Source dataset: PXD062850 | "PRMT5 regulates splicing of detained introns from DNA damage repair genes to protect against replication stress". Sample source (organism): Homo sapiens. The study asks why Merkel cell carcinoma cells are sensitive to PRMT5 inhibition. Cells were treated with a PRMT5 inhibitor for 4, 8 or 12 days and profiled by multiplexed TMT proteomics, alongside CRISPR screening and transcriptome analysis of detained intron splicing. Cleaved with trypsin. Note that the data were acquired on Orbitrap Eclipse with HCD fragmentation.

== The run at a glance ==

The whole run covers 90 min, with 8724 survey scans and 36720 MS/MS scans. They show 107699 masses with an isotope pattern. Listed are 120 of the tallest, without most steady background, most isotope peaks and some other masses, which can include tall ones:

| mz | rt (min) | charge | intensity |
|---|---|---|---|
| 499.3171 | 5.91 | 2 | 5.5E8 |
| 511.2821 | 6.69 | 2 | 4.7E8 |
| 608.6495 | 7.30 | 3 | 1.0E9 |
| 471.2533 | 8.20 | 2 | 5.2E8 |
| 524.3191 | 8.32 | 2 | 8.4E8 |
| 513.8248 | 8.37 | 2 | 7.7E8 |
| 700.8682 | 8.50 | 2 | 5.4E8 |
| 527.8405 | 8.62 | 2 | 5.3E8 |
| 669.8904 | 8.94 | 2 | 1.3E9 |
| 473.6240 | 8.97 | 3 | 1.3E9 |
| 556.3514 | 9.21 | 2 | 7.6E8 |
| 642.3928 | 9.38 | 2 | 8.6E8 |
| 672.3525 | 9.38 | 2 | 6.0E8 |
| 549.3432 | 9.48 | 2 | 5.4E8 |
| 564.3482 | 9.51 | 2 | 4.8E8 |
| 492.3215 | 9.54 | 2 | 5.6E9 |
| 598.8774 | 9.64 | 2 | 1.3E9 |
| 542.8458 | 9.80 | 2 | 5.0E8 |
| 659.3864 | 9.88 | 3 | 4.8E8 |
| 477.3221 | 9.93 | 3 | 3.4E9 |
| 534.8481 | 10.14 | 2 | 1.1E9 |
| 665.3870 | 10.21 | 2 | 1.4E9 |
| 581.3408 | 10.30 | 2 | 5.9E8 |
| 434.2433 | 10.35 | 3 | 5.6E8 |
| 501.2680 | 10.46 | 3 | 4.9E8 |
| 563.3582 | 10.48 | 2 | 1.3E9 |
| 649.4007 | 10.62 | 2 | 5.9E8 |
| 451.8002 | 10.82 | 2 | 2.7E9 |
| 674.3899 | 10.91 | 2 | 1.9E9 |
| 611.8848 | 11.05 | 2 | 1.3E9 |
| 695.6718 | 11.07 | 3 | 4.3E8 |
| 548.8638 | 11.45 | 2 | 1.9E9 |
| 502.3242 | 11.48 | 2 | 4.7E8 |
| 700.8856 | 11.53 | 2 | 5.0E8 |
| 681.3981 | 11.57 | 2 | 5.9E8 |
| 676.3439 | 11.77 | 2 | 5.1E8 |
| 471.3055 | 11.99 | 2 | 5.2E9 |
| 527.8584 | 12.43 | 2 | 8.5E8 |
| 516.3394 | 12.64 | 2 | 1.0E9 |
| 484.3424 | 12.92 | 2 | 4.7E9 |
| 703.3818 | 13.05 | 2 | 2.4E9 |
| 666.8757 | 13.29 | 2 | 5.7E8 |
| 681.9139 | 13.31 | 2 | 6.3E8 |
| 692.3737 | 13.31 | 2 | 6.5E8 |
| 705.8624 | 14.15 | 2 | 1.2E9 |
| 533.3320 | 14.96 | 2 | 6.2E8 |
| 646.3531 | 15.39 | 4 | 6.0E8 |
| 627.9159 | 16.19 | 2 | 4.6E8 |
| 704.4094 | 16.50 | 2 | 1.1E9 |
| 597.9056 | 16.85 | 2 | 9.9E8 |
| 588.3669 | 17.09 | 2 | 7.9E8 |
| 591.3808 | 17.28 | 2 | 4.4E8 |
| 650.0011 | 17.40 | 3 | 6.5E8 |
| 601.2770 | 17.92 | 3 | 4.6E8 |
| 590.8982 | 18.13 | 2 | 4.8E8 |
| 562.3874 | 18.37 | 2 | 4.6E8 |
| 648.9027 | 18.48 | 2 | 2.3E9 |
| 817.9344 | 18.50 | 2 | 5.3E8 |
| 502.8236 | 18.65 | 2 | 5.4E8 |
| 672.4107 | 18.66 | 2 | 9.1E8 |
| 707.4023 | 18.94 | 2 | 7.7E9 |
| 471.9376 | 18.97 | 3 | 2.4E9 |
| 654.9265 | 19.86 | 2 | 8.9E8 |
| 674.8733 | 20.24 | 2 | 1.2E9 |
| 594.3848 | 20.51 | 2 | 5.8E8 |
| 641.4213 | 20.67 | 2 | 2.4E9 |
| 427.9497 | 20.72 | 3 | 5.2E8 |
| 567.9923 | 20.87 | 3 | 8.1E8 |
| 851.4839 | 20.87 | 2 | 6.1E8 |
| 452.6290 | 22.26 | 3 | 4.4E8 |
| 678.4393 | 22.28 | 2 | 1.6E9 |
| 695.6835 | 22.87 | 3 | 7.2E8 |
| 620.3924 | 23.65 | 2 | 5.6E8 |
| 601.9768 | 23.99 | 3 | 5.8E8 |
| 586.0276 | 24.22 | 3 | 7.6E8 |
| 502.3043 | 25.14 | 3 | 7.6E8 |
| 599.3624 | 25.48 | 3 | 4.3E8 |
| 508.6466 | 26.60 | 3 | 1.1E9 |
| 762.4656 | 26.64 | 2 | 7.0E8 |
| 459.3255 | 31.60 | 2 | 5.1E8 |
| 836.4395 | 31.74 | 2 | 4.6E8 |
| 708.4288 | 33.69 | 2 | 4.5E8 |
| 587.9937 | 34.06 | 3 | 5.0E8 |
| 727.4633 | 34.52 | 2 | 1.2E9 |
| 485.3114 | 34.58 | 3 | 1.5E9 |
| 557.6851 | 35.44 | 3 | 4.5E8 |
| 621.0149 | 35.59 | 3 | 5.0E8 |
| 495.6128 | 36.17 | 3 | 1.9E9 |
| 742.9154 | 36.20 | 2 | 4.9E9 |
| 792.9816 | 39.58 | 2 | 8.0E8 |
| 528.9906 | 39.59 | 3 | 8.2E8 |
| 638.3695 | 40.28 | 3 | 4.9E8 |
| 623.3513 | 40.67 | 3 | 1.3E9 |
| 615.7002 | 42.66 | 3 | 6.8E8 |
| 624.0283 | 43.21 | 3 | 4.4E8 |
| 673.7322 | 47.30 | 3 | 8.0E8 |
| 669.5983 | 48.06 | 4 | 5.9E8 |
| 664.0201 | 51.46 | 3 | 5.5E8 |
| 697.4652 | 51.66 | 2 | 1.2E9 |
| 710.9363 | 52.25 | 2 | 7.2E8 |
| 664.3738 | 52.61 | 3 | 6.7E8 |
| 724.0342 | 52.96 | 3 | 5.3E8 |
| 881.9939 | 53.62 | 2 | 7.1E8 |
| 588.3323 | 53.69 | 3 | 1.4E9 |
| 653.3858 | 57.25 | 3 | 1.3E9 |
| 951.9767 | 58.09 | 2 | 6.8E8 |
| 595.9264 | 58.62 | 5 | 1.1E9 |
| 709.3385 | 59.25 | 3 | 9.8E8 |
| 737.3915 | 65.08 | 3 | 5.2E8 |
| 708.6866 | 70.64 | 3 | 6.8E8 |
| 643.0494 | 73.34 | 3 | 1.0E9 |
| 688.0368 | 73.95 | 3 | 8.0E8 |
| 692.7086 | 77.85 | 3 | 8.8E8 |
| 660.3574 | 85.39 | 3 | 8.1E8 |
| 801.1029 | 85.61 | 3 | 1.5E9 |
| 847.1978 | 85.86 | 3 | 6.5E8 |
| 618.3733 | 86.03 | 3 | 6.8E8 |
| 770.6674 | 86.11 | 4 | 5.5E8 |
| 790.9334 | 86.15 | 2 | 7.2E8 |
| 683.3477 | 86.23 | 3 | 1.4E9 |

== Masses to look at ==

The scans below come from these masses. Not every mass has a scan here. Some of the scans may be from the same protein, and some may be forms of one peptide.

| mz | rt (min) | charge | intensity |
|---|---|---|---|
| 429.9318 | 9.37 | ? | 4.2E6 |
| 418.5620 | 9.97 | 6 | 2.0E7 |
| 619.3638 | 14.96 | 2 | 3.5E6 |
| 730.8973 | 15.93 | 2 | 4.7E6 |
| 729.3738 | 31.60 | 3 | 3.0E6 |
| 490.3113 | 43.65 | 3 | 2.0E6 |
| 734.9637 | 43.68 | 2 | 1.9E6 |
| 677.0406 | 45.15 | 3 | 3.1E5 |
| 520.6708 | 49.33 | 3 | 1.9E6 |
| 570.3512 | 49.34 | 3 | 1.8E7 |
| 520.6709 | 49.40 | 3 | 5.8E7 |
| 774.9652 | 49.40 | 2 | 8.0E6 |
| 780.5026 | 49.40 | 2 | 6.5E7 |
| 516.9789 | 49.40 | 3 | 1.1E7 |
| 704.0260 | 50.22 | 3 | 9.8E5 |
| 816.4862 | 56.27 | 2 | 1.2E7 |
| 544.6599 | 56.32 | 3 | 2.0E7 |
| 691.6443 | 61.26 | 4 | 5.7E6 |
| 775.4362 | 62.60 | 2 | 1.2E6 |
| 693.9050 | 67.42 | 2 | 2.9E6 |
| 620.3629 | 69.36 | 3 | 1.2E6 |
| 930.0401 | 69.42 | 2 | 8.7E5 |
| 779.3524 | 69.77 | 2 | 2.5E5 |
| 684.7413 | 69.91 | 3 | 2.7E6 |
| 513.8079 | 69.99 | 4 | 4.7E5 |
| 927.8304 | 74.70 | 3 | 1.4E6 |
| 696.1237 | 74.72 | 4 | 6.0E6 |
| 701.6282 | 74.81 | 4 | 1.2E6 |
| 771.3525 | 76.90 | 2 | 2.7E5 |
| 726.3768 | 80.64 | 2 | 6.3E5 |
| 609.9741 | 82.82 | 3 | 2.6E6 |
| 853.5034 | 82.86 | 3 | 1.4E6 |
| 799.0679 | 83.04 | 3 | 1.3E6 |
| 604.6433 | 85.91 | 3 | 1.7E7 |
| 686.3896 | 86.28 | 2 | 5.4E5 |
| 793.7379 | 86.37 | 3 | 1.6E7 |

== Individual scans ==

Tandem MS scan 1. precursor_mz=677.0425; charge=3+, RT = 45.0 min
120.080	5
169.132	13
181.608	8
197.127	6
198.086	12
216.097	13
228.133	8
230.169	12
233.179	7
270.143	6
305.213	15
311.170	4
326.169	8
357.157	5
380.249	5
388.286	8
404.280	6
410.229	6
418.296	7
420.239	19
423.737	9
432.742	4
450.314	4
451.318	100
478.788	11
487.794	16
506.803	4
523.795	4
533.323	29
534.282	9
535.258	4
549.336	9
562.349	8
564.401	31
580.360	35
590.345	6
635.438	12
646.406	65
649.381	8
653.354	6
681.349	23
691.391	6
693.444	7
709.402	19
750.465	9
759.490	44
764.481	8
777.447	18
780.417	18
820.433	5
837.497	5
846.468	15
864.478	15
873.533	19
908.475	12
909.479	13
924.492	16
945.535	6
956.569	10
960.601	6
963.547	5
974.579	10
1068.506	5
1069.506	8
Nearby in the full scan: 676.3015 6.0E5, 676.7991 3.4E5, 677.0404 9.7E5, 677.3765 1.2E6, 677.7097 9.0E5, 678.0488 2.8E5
Proposed sequence: [TMTpro]-DLLLNTMSQEEK[TMTpro]
Confidence: 0.99
Next best: none
From: DNA-dependent protein kinase catalytic subunit (PRKDC, P78527)
Interpreted peaks: 198.086 int NT-H2O, 216.097 int NT, 228.133 int LN, 305.213 tag ion, 410.229 y4-H2O++, 420.239 b1, 451.318 y1, 533.323 b2, 562.349 y2-H2O, 580.360 y2, 646.406 b3, 691.391 y3-H2O, 709.402 y3, 759.490 b4, 820.433 y4-NH3, 873.533 b5, 924.492 y5, 956.569 b6-H2O, 974.579 b6
Probable second peptide in the scan: [TMTpro]-LMEVSVTESGEIK[TMTpro] (3+), giving 549.336 b2, 564.401 y2, 693.444 y3, 750.465 y4, 777.447 b4, 837.497 y5, 864.478 b5, 963.547 b6

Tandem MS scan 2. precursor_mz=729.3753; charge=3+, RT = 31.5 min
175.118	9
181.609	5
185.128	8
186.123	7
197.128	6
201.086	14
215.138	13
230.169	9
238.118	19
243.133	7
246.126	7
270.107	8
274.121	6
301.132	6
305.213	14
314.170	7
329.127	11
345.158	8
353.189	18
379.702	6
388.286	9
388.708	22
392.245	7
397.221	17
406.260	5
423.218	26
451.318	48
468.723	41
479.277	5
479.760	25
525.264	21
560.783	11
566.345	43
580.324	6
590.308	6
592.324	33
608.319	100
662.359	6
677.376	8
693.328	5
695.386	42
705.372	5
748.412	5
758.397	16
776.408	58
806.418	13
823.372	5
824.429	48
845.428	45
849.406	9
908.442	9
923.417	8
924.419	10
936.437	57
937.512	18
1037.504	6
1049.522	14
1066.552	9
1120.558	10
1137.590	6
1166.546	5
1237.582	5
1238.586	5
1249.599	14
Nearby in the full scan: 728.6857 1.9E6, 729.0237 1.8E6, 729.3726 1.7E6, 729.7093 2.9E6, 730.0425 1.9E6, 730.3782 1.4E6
Proposed sequence: [TMTpro]-SSEPAC[Carbamidomethyl]LAEIEEDK[TMTpro]
Confidence: 0.99
Next best: none
From: DNA-dependent protein kinase catalytic subunit (PRKDC, P78527)
Interpreted peaks: 185.128 int LA, 201.086 int AE, 215.138 int EI-CO, 243.133 int EI, 246.126 int C[Carbamidomethyl]L-CO, 274.121 int C[Carbamidomethyl]L, 305.213 tag ion, 314.170 int LAE, 329.127 int PAC[Carbamidomethyl], 345.158 int AC[Carbamidomethyl]L, 392.245 b1, 451.318 y1, 479.277 b2, 525.264 y6-NH3++, 560.783 y7-NH3++, 566.345 y2, 580.324 a3, 590.308 b3-H2O, 608.319 b3, 677.376 y3-H2O, 695.386 y3, 705.372 b4, 748.412 a5, 758.397 b5-H2O, 776.408 b5, 806.418 y4-H2O, 824.429 y4, 908.442 a6, 936.437 b6, 937.512 y5, 1049.522 b7, 1066.552 y6, 1120.558 b8, 1137.590 y7, 1249.599 b9

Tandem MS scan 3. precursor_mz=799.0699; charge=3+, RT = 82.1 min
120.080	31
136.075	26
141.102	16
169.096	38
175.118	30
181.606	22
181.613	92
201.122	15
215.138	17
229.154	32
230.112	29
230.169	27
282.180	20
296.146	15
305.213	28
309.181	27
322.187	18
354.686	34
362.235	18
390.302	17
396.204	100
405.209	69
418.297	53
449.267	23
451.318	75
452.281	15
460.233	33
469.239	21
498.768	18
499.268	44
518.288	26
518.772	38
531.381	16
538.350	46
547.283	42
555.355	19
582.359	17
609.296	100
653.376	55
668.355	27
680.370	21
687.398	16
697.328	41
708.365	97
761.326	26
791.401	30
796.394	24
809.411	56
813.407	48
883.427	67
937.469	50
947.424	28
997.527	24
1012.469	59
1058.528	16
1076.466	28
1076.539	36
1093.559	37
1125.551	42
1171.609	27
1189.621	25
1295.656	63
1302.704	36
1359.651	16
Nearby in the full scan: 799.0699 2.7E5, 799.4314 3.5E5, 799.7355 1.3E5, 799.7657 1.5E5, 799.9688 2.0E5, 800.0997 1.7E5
Proposed sequence: [TMTpro]-GSC[Carbamidomethyl]VTQVGLLESVYEM[Oxidation]FR
Confidence: 0.99
Next best: none
From: DNA-dependent protein kinase catalytic subunit (PRKDC, P78527)
Interpreted peaks: 120.080 immonium F, 136.075 immonium Y, 175.118 y1, 305.213 tag ion, 322.187 y2, 362.235 b1, 449.267 b2, 609.296 b3, 680.370 a4, 697.328 y5-CH4SO, 708.365 b4, 761.326 y5, 791.401 b5-H2O, 796.394 y6-CH4SO, 809.411 b5, 883.427 y7-CH4SO, 937.469 b6, 947.424 y7, 1012.469 y8-CH4SO, 1076.466 y8, 1076.539 b8-NH3, 1093.559 b8, 1125.551 y9-CH4SO, 1189.621 b9-NH3, 1295.656 y11-CH4SO, 1302.704 b10-NH3, 1359.651 y11

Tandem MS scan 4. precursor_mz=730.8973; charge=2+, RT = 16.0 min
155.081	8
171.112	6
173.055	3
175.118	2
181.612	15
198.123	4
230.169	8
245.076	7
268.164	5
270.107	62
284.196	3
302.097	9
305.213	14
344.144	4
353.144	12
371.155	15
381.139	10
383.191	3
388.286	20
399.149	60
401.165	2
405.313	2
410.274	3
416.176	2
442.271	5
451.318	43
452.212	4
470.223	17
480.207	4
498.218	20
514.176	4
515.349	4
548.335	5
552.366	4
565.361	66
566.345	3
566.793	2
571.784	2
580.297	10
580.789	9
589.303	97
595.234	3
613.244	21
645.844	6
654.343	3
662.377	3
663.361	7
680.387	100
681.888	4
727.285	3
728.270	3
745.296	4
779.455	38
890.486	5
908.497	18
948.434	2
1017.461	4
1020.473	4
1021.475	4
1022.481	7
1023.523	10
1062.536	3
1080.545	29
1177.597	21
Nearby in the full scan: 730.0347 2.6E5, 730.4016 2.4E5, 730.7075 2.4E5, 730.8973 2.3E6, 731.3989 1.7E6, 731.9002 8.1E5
Proposed sequence: LGLPGDEVDNK[TMTpro]
Confidence: 0.99
Next best: none
From: DNA-dependent protein kinase catalytic subunit (PRKDC, P78527)
Interpreted peaks: 155.081 int PG, 171.112 b2, 173.055 int GD, 245.076 int DE, 268.164 int GLP, 270.107 int PGD, 284.196 b3, 302.097 int GDE, 305.213 tag ion, 344.144 int DEV, 383.191 int LPGD, 399.149 int PGDE, 401.165 int GDEV, 451.318 y1, 498.218 int PGDEV, 548.335 y2-NH3, 565.361 y2, 580.297 y8-H2O++, 580.789 y8-NH3++, 589.303 y8++, 613.244 int PGDEVD, 645.844 y9++, 662.377 y3-H2O, 663.361 y3-NH3, 680.387 y3, 779.455 y4, 890.486 y5-H2O, 908.497 y5, 1023.523 y6, 1062.536 y7-H2O, 1080.545 y7, 1177.597 y8

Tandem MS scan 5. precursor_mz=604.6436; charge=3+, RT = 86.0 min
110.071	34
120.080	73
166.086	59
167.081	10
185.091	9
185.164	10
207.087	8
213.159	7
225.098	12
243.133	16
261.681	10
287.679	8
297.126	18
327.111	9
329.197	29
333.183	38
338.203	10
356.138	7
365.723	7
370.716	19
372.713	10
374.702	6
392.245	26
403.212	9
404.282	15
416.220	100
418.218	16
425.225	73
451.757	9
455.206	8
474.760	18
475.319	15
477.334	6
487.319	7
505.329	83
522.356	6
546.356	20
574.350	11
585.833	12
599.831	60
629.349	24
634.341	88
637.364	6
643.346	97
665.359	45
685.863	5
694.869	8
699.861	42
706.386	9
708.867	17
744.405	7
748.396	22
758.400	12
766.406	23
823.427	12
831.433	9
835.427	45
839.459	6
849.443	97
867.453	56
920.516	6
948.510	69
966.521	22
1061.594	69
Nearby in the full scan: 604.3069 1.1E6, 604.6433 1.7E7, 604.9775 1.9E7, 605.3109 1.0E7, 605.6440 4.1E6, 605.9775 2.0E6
Proposed sequence: [TMTpro]-VAAC[Carbamidomethyl]ELLHSMVMF
Confidence: 0.99
Next best: none
From: DNA-dependent protein kinase catalytic subunit (PRKDC, P78527)
Interpreted peaks: 110.071 immonium H, 120.080 immonium F, 166.086 y1, 207.087 int HS-H2O, 225.098 int HS, 243.133 int EL, 297.126 y2, 356.138 int HSM, 404.282 b1, 455.206 int HSMV, 475.319 b2, 546.356 b3, 599.831 b8++, 634.341 b9-H2O++, 643.346 b9++, 699.861 b10-H2O++, 706.386 b4, 708.867 b10++, 758.400 b11++, 835.427 b5, 920.516 a6, 948.510 b6, 1061.594 b7

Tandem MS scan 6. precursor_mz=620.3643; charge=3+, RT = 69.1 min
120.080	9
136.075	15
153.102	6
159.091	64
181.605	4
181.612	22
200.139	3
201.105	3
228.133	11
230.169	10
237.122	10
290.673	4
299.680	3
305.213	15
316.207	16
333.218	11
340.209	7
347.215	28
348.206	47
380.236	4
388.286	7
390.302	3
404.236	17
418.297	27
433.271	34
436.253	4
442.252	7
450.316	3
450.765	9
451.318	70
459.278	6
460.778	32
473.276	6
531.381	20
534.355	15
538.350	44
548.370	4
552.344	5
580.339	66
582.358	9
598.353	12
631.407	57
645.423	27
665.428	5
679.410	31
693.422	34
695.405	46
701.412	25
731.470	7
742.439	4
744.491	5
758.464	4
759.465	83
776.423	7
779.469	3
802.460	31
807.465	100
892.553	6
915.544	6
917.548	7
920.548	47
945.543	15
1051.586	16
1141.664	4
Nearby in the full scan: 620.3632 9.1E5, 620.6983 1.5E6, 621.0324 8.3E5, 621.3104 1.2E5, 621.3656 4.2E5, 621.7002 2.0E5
Proposed sequence: [TMTpro]-QFINLMLPM[Oxidation]K[TMTpro]
Confidence: 0.99
Next best: none
From: DNA-dependent protein kinase catalytic subunit (PRKDC, P78527)
Interpreted peaks: 120.080 immonium F, 299.680 y2++, 305.213 tag ion, 316.207 y3-CH4SO++, 348.206 y3++, 433.271 b1, 451.318 y1, 534.355 y2-CH4SO, 552.344 a2, 580.339 b2, 598.353 y2, 631.407 y3-CH4SO, 665.428 a3, 693.422 b3, 695.405 y3, 744.491 y4-CH4SO, 779.469 a4, 807.465 b4, 892.553 a5, 920.548 b5, 1051.586 b6

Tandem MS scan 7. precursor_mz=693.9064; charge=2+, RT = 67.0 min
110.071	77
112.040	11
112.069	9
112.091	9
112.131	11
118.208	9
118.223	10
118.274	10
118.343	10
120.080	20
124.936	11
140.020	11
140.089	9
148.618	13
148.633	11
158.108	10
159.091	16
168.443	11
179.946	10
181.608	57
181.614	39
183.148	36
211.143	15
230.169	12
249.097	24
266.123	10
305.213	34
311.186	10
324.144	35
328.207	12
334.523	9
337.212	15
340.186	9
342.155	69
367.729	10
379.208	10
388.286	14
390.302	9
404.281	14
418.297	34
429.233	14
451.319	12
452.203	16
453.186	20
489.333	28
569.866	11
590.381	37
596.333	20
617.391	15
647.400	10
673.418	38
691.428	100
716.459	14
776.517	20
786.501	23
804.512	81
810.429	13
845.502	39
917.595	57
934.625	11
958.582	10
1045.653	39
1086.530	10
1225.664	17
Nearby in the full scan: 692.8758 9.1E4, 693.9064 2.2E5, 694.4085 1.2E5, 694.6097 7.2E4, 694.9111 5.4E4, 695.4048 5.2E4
Proposed sequence: [TMTpro]-LATTILQHW
Confidence: 0.99
Next best: none
From: DNA-dependent protein kinase catalytic subunit (PRKDC, P78527)
Interpreted peaks: 110.071 immonium H, 159.091 immonium W, 266.123 int QH, 305.213 tag ion, 324.144 y2-H2O, 342.155 y2, 379.208 int LQH, 390.302 a1, 418.297 b1, 452.203 y3-H2O, 453.186 y3-NH3, 489.333 b2, 590.381 b3, 673.418 b4-H2O, 691.428 b4, 776.517 a5, 786.501 b5-H2O, 804.512 b5, 917.595 b6, 1045.653 b7

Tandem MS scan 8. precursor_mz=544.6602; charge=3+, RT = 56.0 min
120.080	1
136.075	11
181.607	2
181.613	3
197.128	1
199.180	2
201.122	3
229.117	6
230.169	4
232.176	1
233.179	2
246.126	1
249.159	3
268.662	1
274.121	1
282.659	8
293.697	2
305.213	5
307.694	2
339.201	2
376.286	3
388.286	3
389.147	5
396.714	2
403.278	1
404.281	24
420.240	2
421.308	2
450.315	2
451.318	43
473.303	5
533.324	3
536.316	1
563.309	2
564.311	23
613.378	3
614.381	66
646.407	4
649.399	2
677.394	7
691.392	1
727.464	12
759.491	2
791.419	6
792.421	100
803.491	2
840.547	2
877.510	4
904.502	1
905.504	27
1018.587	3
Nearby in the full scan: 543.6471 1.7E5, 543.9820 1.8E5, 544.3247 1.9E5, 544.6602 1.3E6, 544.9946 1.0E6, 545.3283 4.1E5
Proposed sequence: [TMTpro]-VC[Carbamidomethyl]LDIIYK[TMTpro]
Confidence: 0.99
Next best: none
From: DNA-dependent protein kinase catalytic subunit (PRKDC, P78527)
Interpreted peaks: 136.075 immonium Y, 201.122 int LD-CO, 229.117 int LD, 246.126 int C[Carbamidomethyl]L-CO, 274.121 int C[Carbamidomethyl]L, 305.213 tag ion, 307.694 y2++, 376.286 a1, 389.147 int C[Carbamidomethyl]LD, 404.281 b1, 451.318 y1, 536.316 a2, 564.311 b2, 614.381 y2, 649.399 a3, 677.394 b3, 727.464 y3, 792.421 b4, 840.547 y4, 877.510 a5, 905.504 b5, 1018.587 b6

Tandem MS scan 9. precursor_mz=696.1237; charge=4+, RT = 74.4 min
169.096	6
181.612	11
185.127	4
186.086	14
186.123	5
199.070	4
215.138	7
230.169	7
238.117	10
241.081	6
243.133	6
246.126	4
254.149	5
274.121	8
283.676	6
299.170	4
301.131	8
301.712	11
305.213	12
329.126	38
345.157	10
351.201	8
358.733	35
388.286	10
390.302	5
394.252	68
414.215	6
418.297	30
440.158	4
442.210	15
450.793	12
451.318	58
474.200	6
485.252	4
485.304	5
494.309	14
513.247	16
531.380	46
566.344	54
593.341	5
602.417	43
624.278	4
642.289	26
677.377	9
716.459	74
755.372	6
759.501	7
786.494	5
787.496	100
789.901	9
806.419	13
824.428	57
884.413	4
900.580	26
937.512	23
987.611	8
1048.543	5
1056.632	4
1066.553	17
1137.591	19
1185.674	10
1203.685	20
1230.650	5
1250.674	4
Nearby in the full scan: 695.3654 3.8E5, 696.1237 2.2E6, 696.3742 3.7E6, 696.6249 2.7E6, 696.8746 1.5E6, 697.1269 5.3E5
Relative to scan 2, the neutral mass is about 595.36 Da heavier. The peaks in common include that scan's y1, y2, y4, y5, y6 and y7. Shifted by that mass: scan 2's b1 to 987.611 (b7 here), b3 to 1203.685 (b9 here).
Proposed sequence: [TMTpro]-IIANALSSEPAC[Carbamidomethyl]LAEIEEDK[TMTpro]
Confidence: 0.99
Next best: none
From: DNA-dependent protein kinase catalytic subunit (PRKDC, P78527)
Interpreted peaks: 169.096 int PA, 185.127 int IA, 186.086 int AN, 215.138 int EI-CO, 243.133 int EI, 246.126 int C[Carbamidomethyl]L-CO, 274.121 int C[Carbamidomethyl]L, 283.676 y2++, 299.170 int IAN, 305.213 tag ion, 329.126 int PAC[Carbamidomethyl], 345.157 int AC[Carbamidomethyl]L, 390.302 a1, 418.297 b1, 442.210 int PAC[Carbamidomethyl]L, 451.318 y1, 474.200 int C[Carbamidomethyl]LAE, 513.247 int PAC[Carbamidomethyl]LA, 531.380 b2, 566.344 y2, 602.417 b3, 642.289 int PAC[Carbamidomethyl]LAE, 677.377 y3-H2O, 716.459 b4, 759.501 a5, 787.496 b5, 789.901 y11++, 806.419 y4-H2O, 824.428 y4, 900.580 b6, 937.512 y5, 987.611 b7, 1048.543 y6-H2O, 1056.632 b8-H2O, 1066.553 y6, 1137.591 y7, 1185.674 b9-H2O, 1203.685 b9, 1250.674 y8

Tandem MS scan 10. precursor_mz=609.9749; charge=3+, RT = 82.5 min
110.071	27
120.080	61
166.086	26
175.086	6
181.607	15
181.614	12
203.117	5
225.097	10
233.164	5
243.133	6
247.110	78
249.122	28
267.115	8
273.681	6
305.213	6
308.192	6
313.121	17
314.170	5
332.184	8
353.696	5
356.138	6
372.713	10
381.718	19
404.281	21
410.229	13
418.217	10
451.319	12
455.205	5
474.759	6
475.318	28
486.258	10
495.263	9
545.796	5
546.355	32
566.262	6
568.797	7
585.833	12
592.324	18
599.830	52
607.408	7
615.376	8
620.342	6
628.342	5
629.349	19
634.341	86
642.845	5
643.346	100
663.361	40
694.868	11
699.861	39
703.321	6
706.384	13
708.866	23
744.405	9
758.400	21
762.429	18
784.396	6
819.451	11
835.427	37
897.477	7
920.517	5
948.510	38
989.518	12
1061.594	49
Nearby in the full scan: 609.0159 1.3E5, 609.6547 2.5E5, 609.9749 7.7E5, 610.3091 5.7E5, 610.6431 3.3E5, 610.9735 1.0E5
Against scan 5, this peptide measures about 15.99 Da heavier. Shared peaks include that scan's b5, b6, b7, b8++, b9++, b10++, b11++ and y1. Shifted by that mass: that scan's y2 to 313.121.
Proposed sequence: [TMTpro]-VAAC[Carbamidomethyl]ELLHSMVM[Oxidation]F
Confidence: 0.99
Next best: none
From: DNA-dependent protein kinase catalytic subunit (PRKDC, P78527)
Interpreted peaks: 110.071 immonium H, 120.080 immonium F, 166.086 y1, 225.097 int HS, 243.133 int EL, 247.110 int VM[Oxidation], 249.122 y2-CH4SO, 305.213 tag ion, 313.121 y2, 356.138 int HSM, 404.281 b1, 455.205 int HSMV, 475.318 b2, 546.355 b3, 566.262 y5-CH4SO, 599.830 b8++, 634.341 b9-H2O++, 643.346 b9++, 699.861 b10-H2O++, 703.321 y6-CH4SO, 706.384 b4, 708.866 b10++, 758.400 b11++, 835.427 b5, 920.517 a6, 948.510 b6, 1061.594 b7

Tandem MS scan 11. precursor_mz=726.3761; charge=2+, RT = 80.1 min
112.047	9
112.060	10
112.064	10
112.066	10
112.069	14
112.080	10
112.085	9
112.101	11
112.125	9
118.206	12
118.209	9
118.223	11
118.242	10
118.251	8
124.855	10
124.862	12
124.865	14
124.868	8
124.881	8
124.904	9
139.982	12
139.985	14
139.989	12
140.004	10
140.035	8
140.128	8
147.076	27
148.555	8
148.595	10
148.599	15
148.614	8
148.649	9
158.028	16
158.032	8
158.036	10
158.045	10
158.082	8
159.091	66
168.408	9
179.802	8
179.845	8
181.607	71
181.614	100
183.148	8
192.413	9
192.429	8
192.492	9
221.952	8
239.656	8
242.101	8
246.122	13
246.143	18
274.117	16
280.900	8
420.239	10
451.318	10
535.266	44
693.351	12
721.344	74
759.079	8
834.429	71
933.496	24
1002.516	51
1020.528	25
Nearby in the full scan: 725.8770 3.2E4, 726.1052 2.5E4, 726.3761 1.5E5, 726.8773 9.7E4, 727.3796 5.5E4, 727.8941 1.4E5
Proposed sequence: [TMTpro]-DDWLVSWVQ
Confidence: 0.99
Next best: none
From: DNA-dependent protein kinase catalytic subunit (PRKDC, P78527)
Interpreted peaks: 147.076 y1, 159.091 immonium W, 246.143 y2, 420.239 b1, 535.266 b2, 693.351 a3, 721.344 b3, 834.429 b4, 933.496 b5, 1002.516 b6-H2O, 1020.528 b6

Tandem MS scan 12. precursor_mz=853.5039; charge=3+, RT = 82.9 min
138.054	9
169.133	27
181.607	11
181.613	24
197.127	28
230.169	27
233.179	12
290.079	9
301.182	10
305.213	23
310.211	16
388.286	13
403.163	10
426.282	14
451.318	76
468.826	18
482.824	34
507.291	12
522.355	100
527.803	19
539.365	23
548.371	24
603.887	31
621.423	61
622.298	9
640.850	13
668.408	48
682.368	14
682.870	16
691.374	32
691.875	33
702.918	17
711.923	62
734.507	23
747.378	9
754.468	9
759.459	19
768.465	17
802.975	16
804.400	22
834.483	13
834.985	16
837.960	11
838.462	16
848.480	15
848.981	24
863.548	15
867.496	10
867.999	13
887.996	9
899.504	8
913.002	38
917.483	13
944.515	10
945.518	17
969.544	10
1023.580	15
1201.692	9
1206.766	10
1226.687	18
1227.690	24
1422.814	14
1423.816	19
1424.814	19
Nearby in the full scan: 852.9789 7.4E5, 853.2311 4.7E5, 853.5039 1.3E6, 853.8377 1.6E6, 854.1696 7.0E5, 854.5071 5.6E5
Proposed sequence: [TMTpro]-K[TMTpro]NILEESLC[Carbamidomethyl]ELVAK[TMTpro]
Confidence: 0.99
Next best: none
From: DNA-dependent protein kinase catalytic subunit (PRKDC, P78527)
Interpreted peaks: 290.079 int C[Carbamidomethyl]E, 305.213 tag ion, 403.163 int LC[Carbamidomethyl]E, 426.282 b2++, 451.318 y1, 482.824 b3++, 522.355 y2, 539.365 b4++, 603.887 b5++, 621.423 y3, 668.408 b6++, 702.918 b7-H2O++, 711.923 b7++, 734.507 y4, 759.459 b8-H2O++, 768.465 b8++, 848.480 b9++, 848.981 b9++ isotope, 863.548 y5, 913.002 b10++, 969.544 b11++, 1023.580 y6, 1206.766 b5

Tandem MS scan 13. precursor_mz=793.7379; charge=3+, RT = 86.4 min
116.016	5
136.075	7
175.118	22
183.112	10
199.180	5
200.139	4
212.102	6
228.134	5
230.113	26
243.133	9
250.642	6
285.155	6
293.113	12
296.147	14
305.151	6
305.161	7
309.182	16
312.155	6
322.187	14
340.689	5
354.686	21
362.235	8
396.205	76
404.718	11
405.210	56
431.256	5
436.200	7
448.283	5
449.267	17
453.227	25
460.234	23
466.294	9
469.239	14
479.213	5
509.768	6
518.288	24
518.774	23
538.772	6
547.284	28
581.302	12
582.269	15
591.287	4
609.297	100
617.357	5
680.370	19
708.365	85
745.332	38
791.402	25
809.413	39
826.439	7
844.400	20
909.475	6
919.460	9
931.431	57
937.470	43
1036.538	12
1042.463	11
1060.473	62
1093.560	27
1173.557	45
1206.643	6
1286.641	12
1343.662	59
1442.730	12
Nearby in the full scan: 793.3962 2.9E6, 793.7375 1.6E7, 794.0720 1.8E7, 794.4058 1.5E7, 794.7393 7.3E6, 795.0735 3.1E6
Against scan 3, the neutral mass is about 16.00 Da lighter. Recurring here: scan 3's b2, b3, b4, b5, b6, b8, y1 and y2. Moved by the same mass: that scan's y5 to 745.332, y7 to 931.431, y8 to 1060.473, y11 to 1343.662.
Proposed sequence: [TMTpro]-GSC[Carbamidomethyl]VTQVGLLESVYEMFR
Confidence: 0.99
Next best: none
From: DNA-dependent protein kinase catalytic subunit (PRKDC, P78527)
Interpreted peaks: 136.075 immonium Y, 175.118 y1, 200.139 int QV-CO, 212.102 int TQ-H2O, 228.134 int QV, 230.113 int TQ, 243.133 int LE, 285.155 int QVG, 293.113 int YE, 305.161 y2-NH3, 322.187 y2, 362.235 b1, 431.256 b2-H2O, 436.200 y3-NH3, 449.267 b2, 453.227 y3, 479.213 int ESVY, 581.302 a3, 582.269 y4, 591.287 b3-H2O, 609.297 b3, 680.370 a4, 708.365 b4, 745.332 y5, 791.402 b5-H2O, 809.413 b5, 844.400 y6, 909.475 a6, 919.460 b6-H2O, 931.431 y7, 937.470 b6, 1036.538 b7, 1042.463 y8-H2O, 1060.473 y8, 1093.560 b8, 1173.557 y9, 1206.643 b9, 1286.641 y10, 1343.662 y11, 1442.730 y12

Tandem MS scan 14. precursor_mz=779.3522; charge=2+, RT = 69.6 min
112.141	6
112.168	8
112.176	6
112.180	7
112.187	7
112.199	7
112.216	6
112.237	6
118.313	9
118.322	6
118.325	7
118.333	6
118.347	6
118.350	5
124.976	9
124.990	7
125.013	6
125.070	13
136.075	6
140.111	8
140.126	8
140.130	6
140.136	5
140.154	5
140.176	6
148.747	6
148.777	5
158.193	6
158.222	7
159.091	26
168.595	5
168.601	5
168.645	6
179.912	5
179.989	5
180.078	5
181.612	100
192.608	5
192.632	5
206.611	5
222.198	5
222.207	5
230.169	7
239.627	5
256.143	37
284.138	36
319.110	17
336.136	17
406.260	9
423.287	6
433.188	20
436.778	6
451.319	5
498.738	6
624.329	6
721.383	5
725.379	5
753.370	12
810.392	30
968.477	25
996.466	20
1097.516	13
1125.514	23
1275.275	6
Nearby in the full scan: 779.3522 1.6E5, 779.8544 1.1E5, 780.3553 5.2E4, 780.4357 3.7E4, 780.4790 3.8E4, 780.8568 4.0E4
Proposed sequence: [TMTpro]-TW[Dioxidation]EGWEPWM
Confidence: 0.90
Next best: none
From: DNA-dependent protein kinase catalytic subunit (PRKDC, P78527)
Interpreted peaks: 159.091 immonium W, 336.136 y2, 406.260 b1, 433.188 y3, 624.329 b2, 725.379 a3, 753.370 b3, 810.392 b4, 968.477 a5, 996.466 b5, 1097.516 a6, 1125.514 b6

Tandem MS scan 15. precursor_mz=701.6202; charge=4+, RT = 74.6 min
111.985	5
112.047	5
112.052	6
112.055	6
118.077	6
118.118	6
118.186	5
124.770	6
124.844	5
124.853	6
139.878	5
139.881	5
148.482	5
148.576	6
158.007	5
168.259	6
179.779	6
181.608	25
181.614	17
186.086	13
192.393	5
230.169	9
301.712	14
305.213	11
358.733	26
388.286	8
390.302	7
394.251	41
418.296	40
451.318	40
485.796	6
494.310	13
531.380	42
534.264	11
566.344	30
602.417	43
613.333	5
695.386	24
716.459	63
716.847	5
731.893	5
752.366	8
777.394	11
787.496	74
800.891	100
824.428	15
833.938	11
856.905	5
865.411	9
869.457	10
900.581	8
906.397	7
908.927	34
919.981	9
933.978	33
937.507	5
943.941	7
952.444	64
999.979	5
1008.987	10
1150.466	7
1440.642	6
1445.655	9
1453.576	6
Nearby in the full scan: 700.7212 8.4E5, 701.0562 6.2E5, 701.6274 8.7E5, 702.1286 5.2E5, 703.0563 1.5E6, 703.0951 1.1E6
Proposed sequence: no reliable match

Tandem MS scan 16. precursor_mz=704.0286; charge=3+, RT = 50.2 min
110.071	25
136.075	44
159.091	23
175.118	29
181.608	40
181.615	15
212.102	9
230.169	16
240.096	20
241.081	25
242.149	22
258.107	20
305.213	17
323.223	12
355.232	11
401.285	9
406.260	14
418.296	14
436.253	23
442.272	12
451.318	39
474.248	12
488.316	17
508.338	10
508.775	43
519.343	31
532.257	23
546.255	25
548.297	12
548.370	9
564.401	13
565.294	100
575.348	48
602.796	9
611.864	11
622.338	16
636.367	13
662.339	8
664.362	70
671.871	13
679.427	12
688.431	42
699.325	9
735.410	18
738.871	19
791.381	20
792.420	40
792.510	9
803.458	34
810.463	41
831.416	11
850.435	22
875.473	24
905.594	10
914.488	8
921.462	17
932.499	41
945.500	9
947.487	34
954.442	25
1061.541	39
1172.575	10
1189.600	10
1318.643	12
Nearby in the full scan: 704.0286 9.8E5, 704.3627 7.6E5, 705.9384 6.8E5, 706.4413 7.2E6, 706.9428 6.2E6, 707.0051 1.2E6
Proposed sequence: [TMTpro]-MEVQEQEEDISSLIR
Confidence: 0.90
Next best: none
From: DNA-dependent protein kinase catalytic subunit (PRKDC, P78527)
Interpreted peaks: 175.118 y1, 305.213 tag ion, 401.285 y3, 436.253 b1, 488.316 y4, 565.294 b2, 575.348 y5, 636.367 a3, 664.362 b3, 688.431 y6, 792.420 b4, 803.458 y7, 914.488 y8-H2O, 921.462 b5, 932.499 y8, 1061.541 y9, 1172.575 y10-NH3, 1189.600 y10, 1318.643 y11

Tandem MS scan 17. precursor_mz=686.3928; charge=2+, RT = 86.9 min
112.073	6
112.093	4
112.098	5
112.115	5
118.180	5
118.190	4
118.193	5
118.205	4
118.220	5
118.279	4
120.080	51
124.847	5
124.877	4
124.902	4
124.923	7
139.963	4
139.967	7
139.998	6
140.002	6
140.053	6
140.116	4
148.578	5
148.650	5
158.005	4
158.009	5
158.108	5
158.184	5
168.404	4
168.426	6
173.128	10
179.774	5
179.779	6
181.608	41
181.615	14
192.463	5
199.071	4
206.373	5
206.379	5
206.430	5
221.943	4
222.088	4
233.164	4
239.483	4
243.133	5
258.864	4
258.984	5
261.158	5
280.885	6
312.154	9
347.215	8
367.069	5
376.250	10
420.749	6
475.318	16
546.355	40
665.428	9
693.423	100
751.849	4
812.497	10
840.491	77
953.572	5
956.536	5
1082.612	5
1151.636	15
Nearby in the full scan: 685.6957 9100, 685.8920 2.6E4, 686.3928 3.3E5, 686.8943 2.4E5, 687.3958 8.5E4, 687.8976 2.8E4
Proposed sequence: [TMTpro]-AVAFFLESIA
Confidence: 0.99
Next best: none
From: DNA-dependent protein kinase catalytic subunit (PRKDC, P78527)
Interpreted peaks: 120.080 immonium F, 233.164 int FL-CO, 243.133 int LE, 261.158 int FL, 376.250 b1, 475.318 b2, 546.355 b3, 665.428 a4, 693.423 b4, 812.497 a5, 840.491 b5, 953.572 b6, 1082.612 b7, 1151.636 b8-H2O

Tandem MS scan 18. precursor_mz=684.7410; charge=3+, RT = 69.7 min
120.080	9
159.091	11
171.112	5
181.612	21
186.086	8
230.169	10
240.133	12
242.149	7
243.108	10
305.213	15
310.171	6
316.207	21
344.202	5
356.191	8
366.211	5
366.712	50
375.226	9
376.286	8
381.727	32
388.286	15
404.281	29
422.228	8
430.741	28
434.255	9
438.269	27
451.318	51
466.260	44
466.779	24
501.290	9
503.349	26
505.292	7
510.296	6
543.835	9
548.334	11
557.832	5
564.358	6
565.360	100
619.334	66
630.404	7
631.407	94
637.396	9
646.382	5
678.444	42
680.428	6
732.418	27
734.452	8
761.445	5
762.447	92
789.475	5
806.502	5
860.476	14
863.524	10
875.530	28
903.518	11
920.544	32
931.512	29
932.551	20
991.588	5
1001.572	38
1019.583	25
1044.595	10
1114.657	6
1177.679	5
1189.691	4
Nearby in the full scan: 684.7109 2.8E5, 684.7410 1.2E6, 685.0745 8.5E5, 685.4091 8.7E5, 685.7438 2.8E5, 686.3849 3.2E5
Proposed sequence: [TMTpro]-VVQMLGSLGGQINK[TMTpro]
Confidence: 0.99
Next best: none
From: DNA-dependent protein kinase catalytic subunit (PRKDC, P78527)
Interpreted peaks: 171.112 int LG, 186.086 int GQ, 242.149 int QI, 243.108 int GGQ, 305.213 tag ion, 356.191 int QIN, 376.286 a1, 404.281 b1, 451.318 y1, 503.349 b2, 548.334 y2-NH3, 565.360 y2, 631.407 b3, 678.444 y3, 734.452 a4, 762.447 b4, 789.475 y4-NH3, 806.502 y4, 863.524 y5, 875.530 b5, 903.518 y6-NH3, 920.544 y6, 932.551 b6, 991.588 a7, 1001.572 b7-H2O, 1019.583 b7, 1114.657 b8-H2O, 1177.679 y9, 1189.691 b9

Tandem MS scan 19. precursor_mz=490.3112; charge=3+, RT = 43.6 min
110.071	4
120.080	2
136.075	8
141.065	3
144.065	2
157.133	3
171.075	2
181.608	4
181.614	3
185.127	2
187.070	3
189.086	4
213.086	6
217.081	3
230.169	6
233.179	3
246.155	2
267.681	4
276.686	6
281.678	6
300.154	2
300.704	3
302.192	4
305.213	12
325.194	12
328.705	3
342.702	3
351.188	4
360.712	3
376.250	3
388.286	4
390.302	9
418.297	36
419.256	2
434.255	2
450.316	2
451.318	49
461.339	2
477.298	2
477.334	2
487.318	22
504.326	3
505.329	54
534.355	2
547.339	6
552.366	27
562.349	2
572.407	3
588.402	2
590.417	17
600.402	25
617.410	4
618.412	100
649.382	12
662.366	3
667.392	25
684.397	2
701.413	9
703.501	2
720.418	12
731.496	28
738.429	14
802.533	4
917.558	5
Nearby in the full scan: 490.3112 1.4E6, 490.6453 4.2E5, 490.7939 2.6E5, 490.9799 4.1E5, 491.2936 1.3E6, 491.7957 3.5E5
Proposed sequence: [TMTpro]-ISLLADTK[TMTpro]
Confidence: 0.99
Next best: none
From: DNA-dependent protein kinase catalytic subunit (PRKDC, P78527)
Interpreted peaks: 157.133 int LA-CO, 185.127 int LA, 187.070 int AD, 189.086 int DT-CO, 217.081 int DT, 267.681 y2-H2O++, 276.686 y2++, 300.154 int LAD, 305.213 tag ion, 325.194 y3-H2O++, 360.712 y4-H2O++, 390.302 a1, 418.297 b1, 451.318 y1, 477.334 a2, 487.318 b2-H2O, 505.329 b2, 534.355 y2-H2O, 552.366 y2, 590.417 a3, 600.402 b3-H2O, 618.412 b3, 649.382 y3-H2O, 667.392 y3, 703.501 a4, 720.418 y4-H2O, 731.496 b4, 738.429 y4, 802.533 b5, 917.558 b6

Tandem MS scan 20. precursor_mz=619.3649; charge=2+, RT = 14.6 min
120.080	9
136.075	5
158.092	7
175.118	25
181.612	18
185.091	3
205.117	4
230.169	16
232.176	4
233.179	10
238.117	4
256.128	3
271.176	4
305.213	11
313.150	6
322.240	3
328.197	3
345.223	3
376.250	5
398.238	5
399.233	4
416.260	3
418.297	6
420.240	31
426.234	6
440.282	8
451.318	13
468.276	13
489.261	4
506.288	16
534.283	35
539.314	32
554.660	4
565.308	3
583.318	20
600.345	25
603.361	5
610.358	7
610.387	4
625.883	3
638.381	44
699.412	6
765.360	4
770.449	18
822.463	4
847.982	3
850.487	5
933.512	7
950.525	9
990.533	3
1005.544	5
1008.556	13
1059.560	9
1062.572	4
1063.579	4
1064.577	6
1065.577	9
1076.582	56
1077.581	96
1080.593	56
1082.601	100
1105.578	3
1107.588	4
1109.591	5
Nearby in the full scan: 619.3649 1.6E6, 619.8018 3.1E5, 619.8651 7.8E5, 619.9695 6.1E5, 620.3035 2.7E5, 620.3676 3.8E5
Proposed sequence: [TMTpro]-YAVPSAGLR
Confidence: 0.99
Next best: none
From: DNA-dependent protein kinase catalytic subunit (PRKDC, P78527)
Interpreted peaks: 136.075 immonium Y, 158.092 y1-NH3, 175.118 y1, 238.117 int PSA-H2O, 256.128 int PSA, 271.176 y2-NH3, 305.213 tag ion, 313.150 int PSAG, 328.197 y3-NH3, 345.223 y3, 399.233 y4-NH3, 416.260 y4, 426.234 int PSAGL, 440.282 a1, 468.276 b1, 539.314 b2, 583.318 y6-NH3, 600.345 y6, 610.358 precursor-H2O++, 610.387 a3, 638.381 b3, 699.412 y7, 770.449 y8, 822.463 b5, 950.525 b7

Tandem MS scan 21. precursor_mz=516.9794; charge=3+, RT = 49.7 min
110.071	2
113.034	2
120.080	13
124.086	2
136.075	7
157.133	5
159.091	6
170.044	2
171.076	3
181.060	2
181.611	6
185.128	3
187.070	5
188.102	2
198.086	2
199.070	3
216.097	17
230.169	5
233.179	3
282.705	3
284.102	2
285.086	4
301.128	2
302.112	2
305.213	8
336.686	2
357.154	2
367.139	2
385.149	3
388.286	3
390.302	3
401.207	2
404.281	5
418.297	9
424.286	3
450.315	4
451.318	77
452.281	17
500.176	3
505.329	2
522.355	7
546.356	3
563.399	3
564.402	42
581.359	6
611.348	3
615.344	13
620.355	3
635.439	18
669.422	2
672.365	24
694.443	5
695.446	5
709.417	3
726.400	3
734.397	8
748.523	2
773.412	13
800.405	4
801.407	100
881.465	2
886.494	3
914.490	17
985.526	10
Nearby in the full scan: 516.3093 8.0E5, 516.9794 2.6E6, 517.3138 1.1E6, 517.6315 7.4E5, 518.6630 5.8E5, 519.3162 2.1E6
Proposed sequence: [TMTpro]-FYGELALK[TMTpro]
Confidence: 0.99
Next best: none
From: DNA-dependent protein kinase catalytic subunit (PRKDC, P78527)
Interpreted peaks: 120.080 immonium F, 136.075 immonium Y, 157.133 int LA-CO, 185.128 int LA, 187.070 int GE, 282.705 y2++, 305.213 tag ion, 424.286 a1, 451.318 y1, 452.281 b1, 564.402 y2, 615.344 b2, 635.439 y3, 672.365 b3, 748.523 y4, 773.412 a4, 801.407 b4, 886.494 a5, 914.490 b5, 985.526 b6

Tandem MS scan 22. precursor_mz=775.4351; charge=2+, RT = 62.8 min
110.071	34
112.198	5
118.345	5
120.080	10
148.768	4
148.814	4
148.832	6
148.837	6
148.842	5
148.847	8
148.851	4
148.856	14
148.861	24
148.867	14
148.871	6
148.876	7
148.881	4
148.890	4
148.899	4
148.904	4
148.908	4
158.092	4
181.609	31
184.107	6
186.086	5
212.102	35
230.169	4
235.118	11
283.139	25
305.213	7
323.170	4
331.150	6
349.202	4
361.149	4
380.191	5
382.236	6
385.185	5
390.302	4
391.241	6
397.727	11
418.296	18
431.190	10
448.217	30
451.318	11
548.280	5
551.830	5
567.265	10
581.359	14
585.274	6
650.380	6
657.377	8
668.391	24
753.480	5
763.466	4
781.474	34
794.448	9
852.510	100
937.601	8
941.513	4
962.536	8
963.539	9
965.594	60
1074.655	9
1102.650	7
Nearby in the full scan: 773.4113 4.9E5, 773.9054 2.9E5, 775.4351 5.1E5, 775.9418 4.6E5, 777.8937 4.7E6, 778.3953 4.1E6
Proposed sequence: [TMTpro]-LYSLALHPNAF
Confidence: 0.99
Next best: none
From: DNA-dependent protein kinase catalytic subunit (PRKDC, P78527)
Interpreted peaks: 110.071 immonium H, 120.080 immonium F, 158.092 int NA-CO, 184.107 int PN-CO, 186.086 int NA, 212.102 int PN, 235.118 int HP, 283.139 int PNA, 305.213 tag ion, 390.302 a1, 418.296 b1, 431.190 y4-NH3, 448.217 y4, 551.830 b7++, 581.359 b2, 585.274 y5, 650.380 b3-H2O, 657.377 b9++, 668.391 b3, 753.480 a4, 763.466 b4-H2O, 781.474 b4, 852.510 b5, 937.601 a6, 965.594 b6, 1074.655 a7, 1102.650 b7

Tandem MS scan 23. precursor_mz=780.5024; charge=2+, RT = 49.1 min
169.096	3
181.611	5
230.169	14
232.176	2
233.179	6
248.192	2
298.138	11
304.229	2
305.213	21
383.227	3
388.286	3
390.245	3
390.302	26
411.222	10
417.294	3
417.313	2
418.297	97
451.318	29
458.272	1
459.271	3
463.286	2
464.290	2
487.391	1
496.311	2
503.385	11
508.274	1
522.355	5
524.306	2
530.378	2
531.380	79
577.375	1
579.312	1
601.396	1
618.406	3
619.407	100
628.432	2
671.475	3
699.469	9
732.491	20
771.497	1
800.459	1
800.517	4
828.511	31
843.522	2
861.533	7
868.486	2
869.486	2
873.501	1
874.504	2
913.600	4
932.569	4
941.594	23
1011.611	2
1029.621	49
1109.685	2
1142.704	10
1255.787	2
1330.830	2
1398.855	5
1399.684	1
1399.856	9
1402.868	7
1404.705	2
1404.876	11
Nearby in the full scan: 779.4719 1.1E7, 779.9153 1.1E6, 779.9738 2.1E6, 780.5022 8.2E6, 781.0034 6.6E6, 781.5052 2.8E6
Proposed sequence: [TMTpro]-LLPAELPAK[TMTpro]
Confidence: 0.99
Next best: none
From: DNA-dependent protein kinase catalytic subunit (PRKDC, P78527)
Interpreted peaks: 169.096 int PA, 298.138 int PAE, 305.213 tag ion, 390.302 a1, 411.222 int LPAE, 418.297 b1, 451.318 y1, 458.272 y6-NH3++, 503.385 a2, 508.274 int PAELP, 522.355 y2, 531.380 b2, 579.312 int PAELPA, 601.396 y3-H2O, 619.407 y3, 628.432 b3, 671.475 a4, 699.469 b4, 732.491 y4, 771.497 precursor-H2O++, 800.517 a5, 828.511 b5, 843.522 y5-H2O, 861.533 y5, 913.600 a6, 932.569 y6, 941.594 b6, 1011.611 y7-H2O, 1029.621 y7, 1109.685 b8, 1142.704 y8

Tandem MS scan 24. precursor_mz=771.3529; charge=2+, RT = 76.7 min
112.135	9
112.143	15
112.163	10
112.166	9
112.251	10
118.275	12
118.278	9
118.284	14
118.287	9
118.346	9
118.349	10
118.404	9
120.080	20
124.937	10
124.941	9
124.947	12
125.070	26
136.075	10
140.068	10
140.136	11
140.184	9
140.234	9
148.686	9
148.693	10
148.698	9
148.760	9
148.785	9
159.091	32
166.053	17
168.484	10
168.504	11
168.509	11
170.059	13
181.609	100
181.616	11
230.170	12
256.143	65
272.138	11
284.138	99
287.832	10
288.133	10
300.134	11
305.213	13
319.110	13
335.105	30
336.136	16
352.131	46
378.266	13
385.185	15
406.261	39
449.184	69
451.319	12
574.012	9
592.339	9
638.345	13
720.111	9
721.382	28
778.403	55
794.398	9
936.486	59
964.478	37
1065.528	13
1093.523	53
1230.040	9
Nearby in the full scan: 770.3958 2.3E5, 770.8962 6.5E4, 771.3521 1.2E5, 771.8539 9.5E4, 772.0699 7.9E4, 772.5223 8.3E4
Proposed sequence: [TMTpro]-TWEGWEPWM[Oxidation]
Confidence: 0.99
Next best: none
From: DNA-dependent protein kinase catalytic subunit (PRKDC, P78527)
Interpreted peaks: 159.091 immonium W, 166.053 y1, 288.133 y2-CH4SO, 305.213 tag ion, 352.131 y2, 378.266 a1, 385.185 y3-CH4SO, 406.261 b1, 449.184 y3, 592.339 b2, 721.382 b3, 778.403 b4, 936.486 a5, 964.478 b5, 1065.528 a6, 1093.523 b6

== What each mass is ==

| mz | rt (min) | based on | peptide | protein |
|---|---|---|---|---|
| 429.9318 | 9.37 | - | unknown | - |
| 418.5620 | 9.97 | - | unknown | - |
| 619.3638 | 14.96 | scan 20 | [TMTpro]-YAVPSAGLR | PRKDC |
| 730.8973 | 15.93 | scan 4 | LGLPGDEVDNK[TMTpro] | PRKDC |
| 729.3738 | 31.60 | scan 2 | [TMTpro]-SSEPAC[Carbamidomethyl]LAEIEEDK[TMTpro] | PRKDC |
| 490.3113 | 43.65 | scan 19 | [TMTpro]-ISLLADTK[TMTpro] | PRKDC |
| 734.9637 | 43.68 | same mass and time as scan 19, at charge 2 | [TMTpro]-ISLLADTK[TMTpro] | PRKDC |
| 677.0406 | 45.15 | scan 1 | [TMTpro]-DLLLNTMSQEEK[TMTpro] | PRKDC |
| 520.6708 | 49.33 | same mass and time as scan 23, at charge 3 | [TMTpro]-LLPAELPAK[TMTpro] | PRKDC |
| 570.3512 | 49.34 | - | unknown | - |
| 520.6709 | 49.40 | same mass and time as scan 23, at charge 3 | [TMTpro]-LLPAELPAK[TMTpro] | PRKDC |
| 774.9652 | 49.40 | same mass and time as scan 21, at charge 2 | [TMTpro]-FYGELALK[TMTpro] | PRKDC |
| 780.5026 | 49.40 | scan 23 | [TMTpro]-LLPAELPAK[TMTpro] | PRKDC |
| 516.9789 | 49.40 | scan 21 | [TMTpro]-FYGELALK[TMTpro] | PRKDC |
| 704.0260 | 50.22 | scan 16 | [TMTpro]-MEVQEQEEDISSLIR | PRKDC |
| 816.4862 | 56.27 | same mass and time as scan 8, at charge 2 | [TMTpro]-VC[Carbamidomethyl]LDIIYK[TMTpro] | PRKDC |
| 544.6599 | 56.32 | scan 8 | [TMTpro]-VC[Carbamidomethyl]LDIIYK[TMTpro] | PRKDC |
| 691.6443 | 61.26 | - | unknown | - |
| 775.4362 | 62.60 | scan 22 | [TMTpro]-LYSLALHPNAF | PRKDC |
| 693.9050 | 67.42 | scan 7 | [TMTpro]-LATTILQHW | PRKDC |
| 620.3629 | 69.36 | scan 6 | [TMTpro]-QFINLMLPM[Oxidation]K[TMTpro] | PRKDC |
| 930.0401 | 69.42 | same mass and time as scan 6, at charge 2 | [TMTpro]-QFINLMLPM[Oxidation]K[TMTpro] | PRKDC |
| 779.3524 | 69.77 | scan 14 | [TMTpro]-TW[Dioxidation]EGWEPWM | PRKDC |
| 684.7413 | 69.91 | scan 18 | [TMTpro]-VVQMLGSLGGQINK[TMTpro] | PRKDC |
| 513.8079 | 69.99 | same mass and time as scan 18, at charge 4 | [TMTpro]-VVQMLGSLGGQINK[TMTpro] | PRKDC |
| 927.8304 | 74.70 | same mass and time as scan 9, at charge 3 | [TMTpro]-IIANALSSEPAC[Carbamidomethyl]LAEIEEDK[TMTpro] | PRKDC |
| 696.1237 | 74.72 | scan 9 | [TMTpro]-IIANALSSEPAC[Carbamidomethyl]LAEIEEDK[TMTpro] | PRKDC |
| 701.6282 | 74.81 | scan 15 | unknown | - |
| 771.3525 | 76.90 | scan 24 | [TMTpro]-TWEGWEPWM[Oxidation] | PRKDC |
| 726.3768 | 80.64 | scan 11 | [TMTpro]-DDWLVSWVQ | PRKDC |
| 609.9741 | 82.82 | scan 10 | [TMTpro]-VAAC[Carbamidomethyl]ELLHSMVM[Oxidation]F | PRKDC |
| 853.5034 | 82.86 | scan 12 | [TMTpro]-K[TMTpro]NILEESLC[Carbamidomethyl]ELVAK[TMTpro] | PRKDC |
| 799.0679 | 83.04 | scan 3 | [TMTpro]-GSC[Carbamidomethyl]VTQVGLLESVYEM[Oxidation]FR | PRKDC |
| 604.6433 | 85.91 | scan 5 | [TMTpro]-VAAC[Carbamidomethyl]ELLHSMVMF | PRKDC |
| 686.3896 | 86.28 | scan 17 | [TMTpro]-AVAFFLESIA | PRKDC |
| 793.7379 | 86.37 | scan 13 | [TMTpro]-GSC[Carbamidomethyl]VTQVGLLESVYEMFR | PRKDC |

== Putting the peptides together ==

- Scans 1, 2, 3, 4, 5, 6, 7, 8, 9, 10, 11, 12, 13, 14, 16, 17, 18, 19, 20, 21, 22, 23 and 24: 20 peptides of DNA-dependent protein kinase catalytic subunit (PRKDC, P78527). These scans cover residues 156-163, 265-273, 855-868, 928-940, 1063-1073, 1293-1302, 1618-1626, 1676-1683, 1789-1806, 2334-2347, 2434-2441, 2705-2715, 2900-2908, 3218-3232, 3270-3278, 3336-3355, 3814-3825, 3966-3975 and 4120-4128 of its 4128 residues.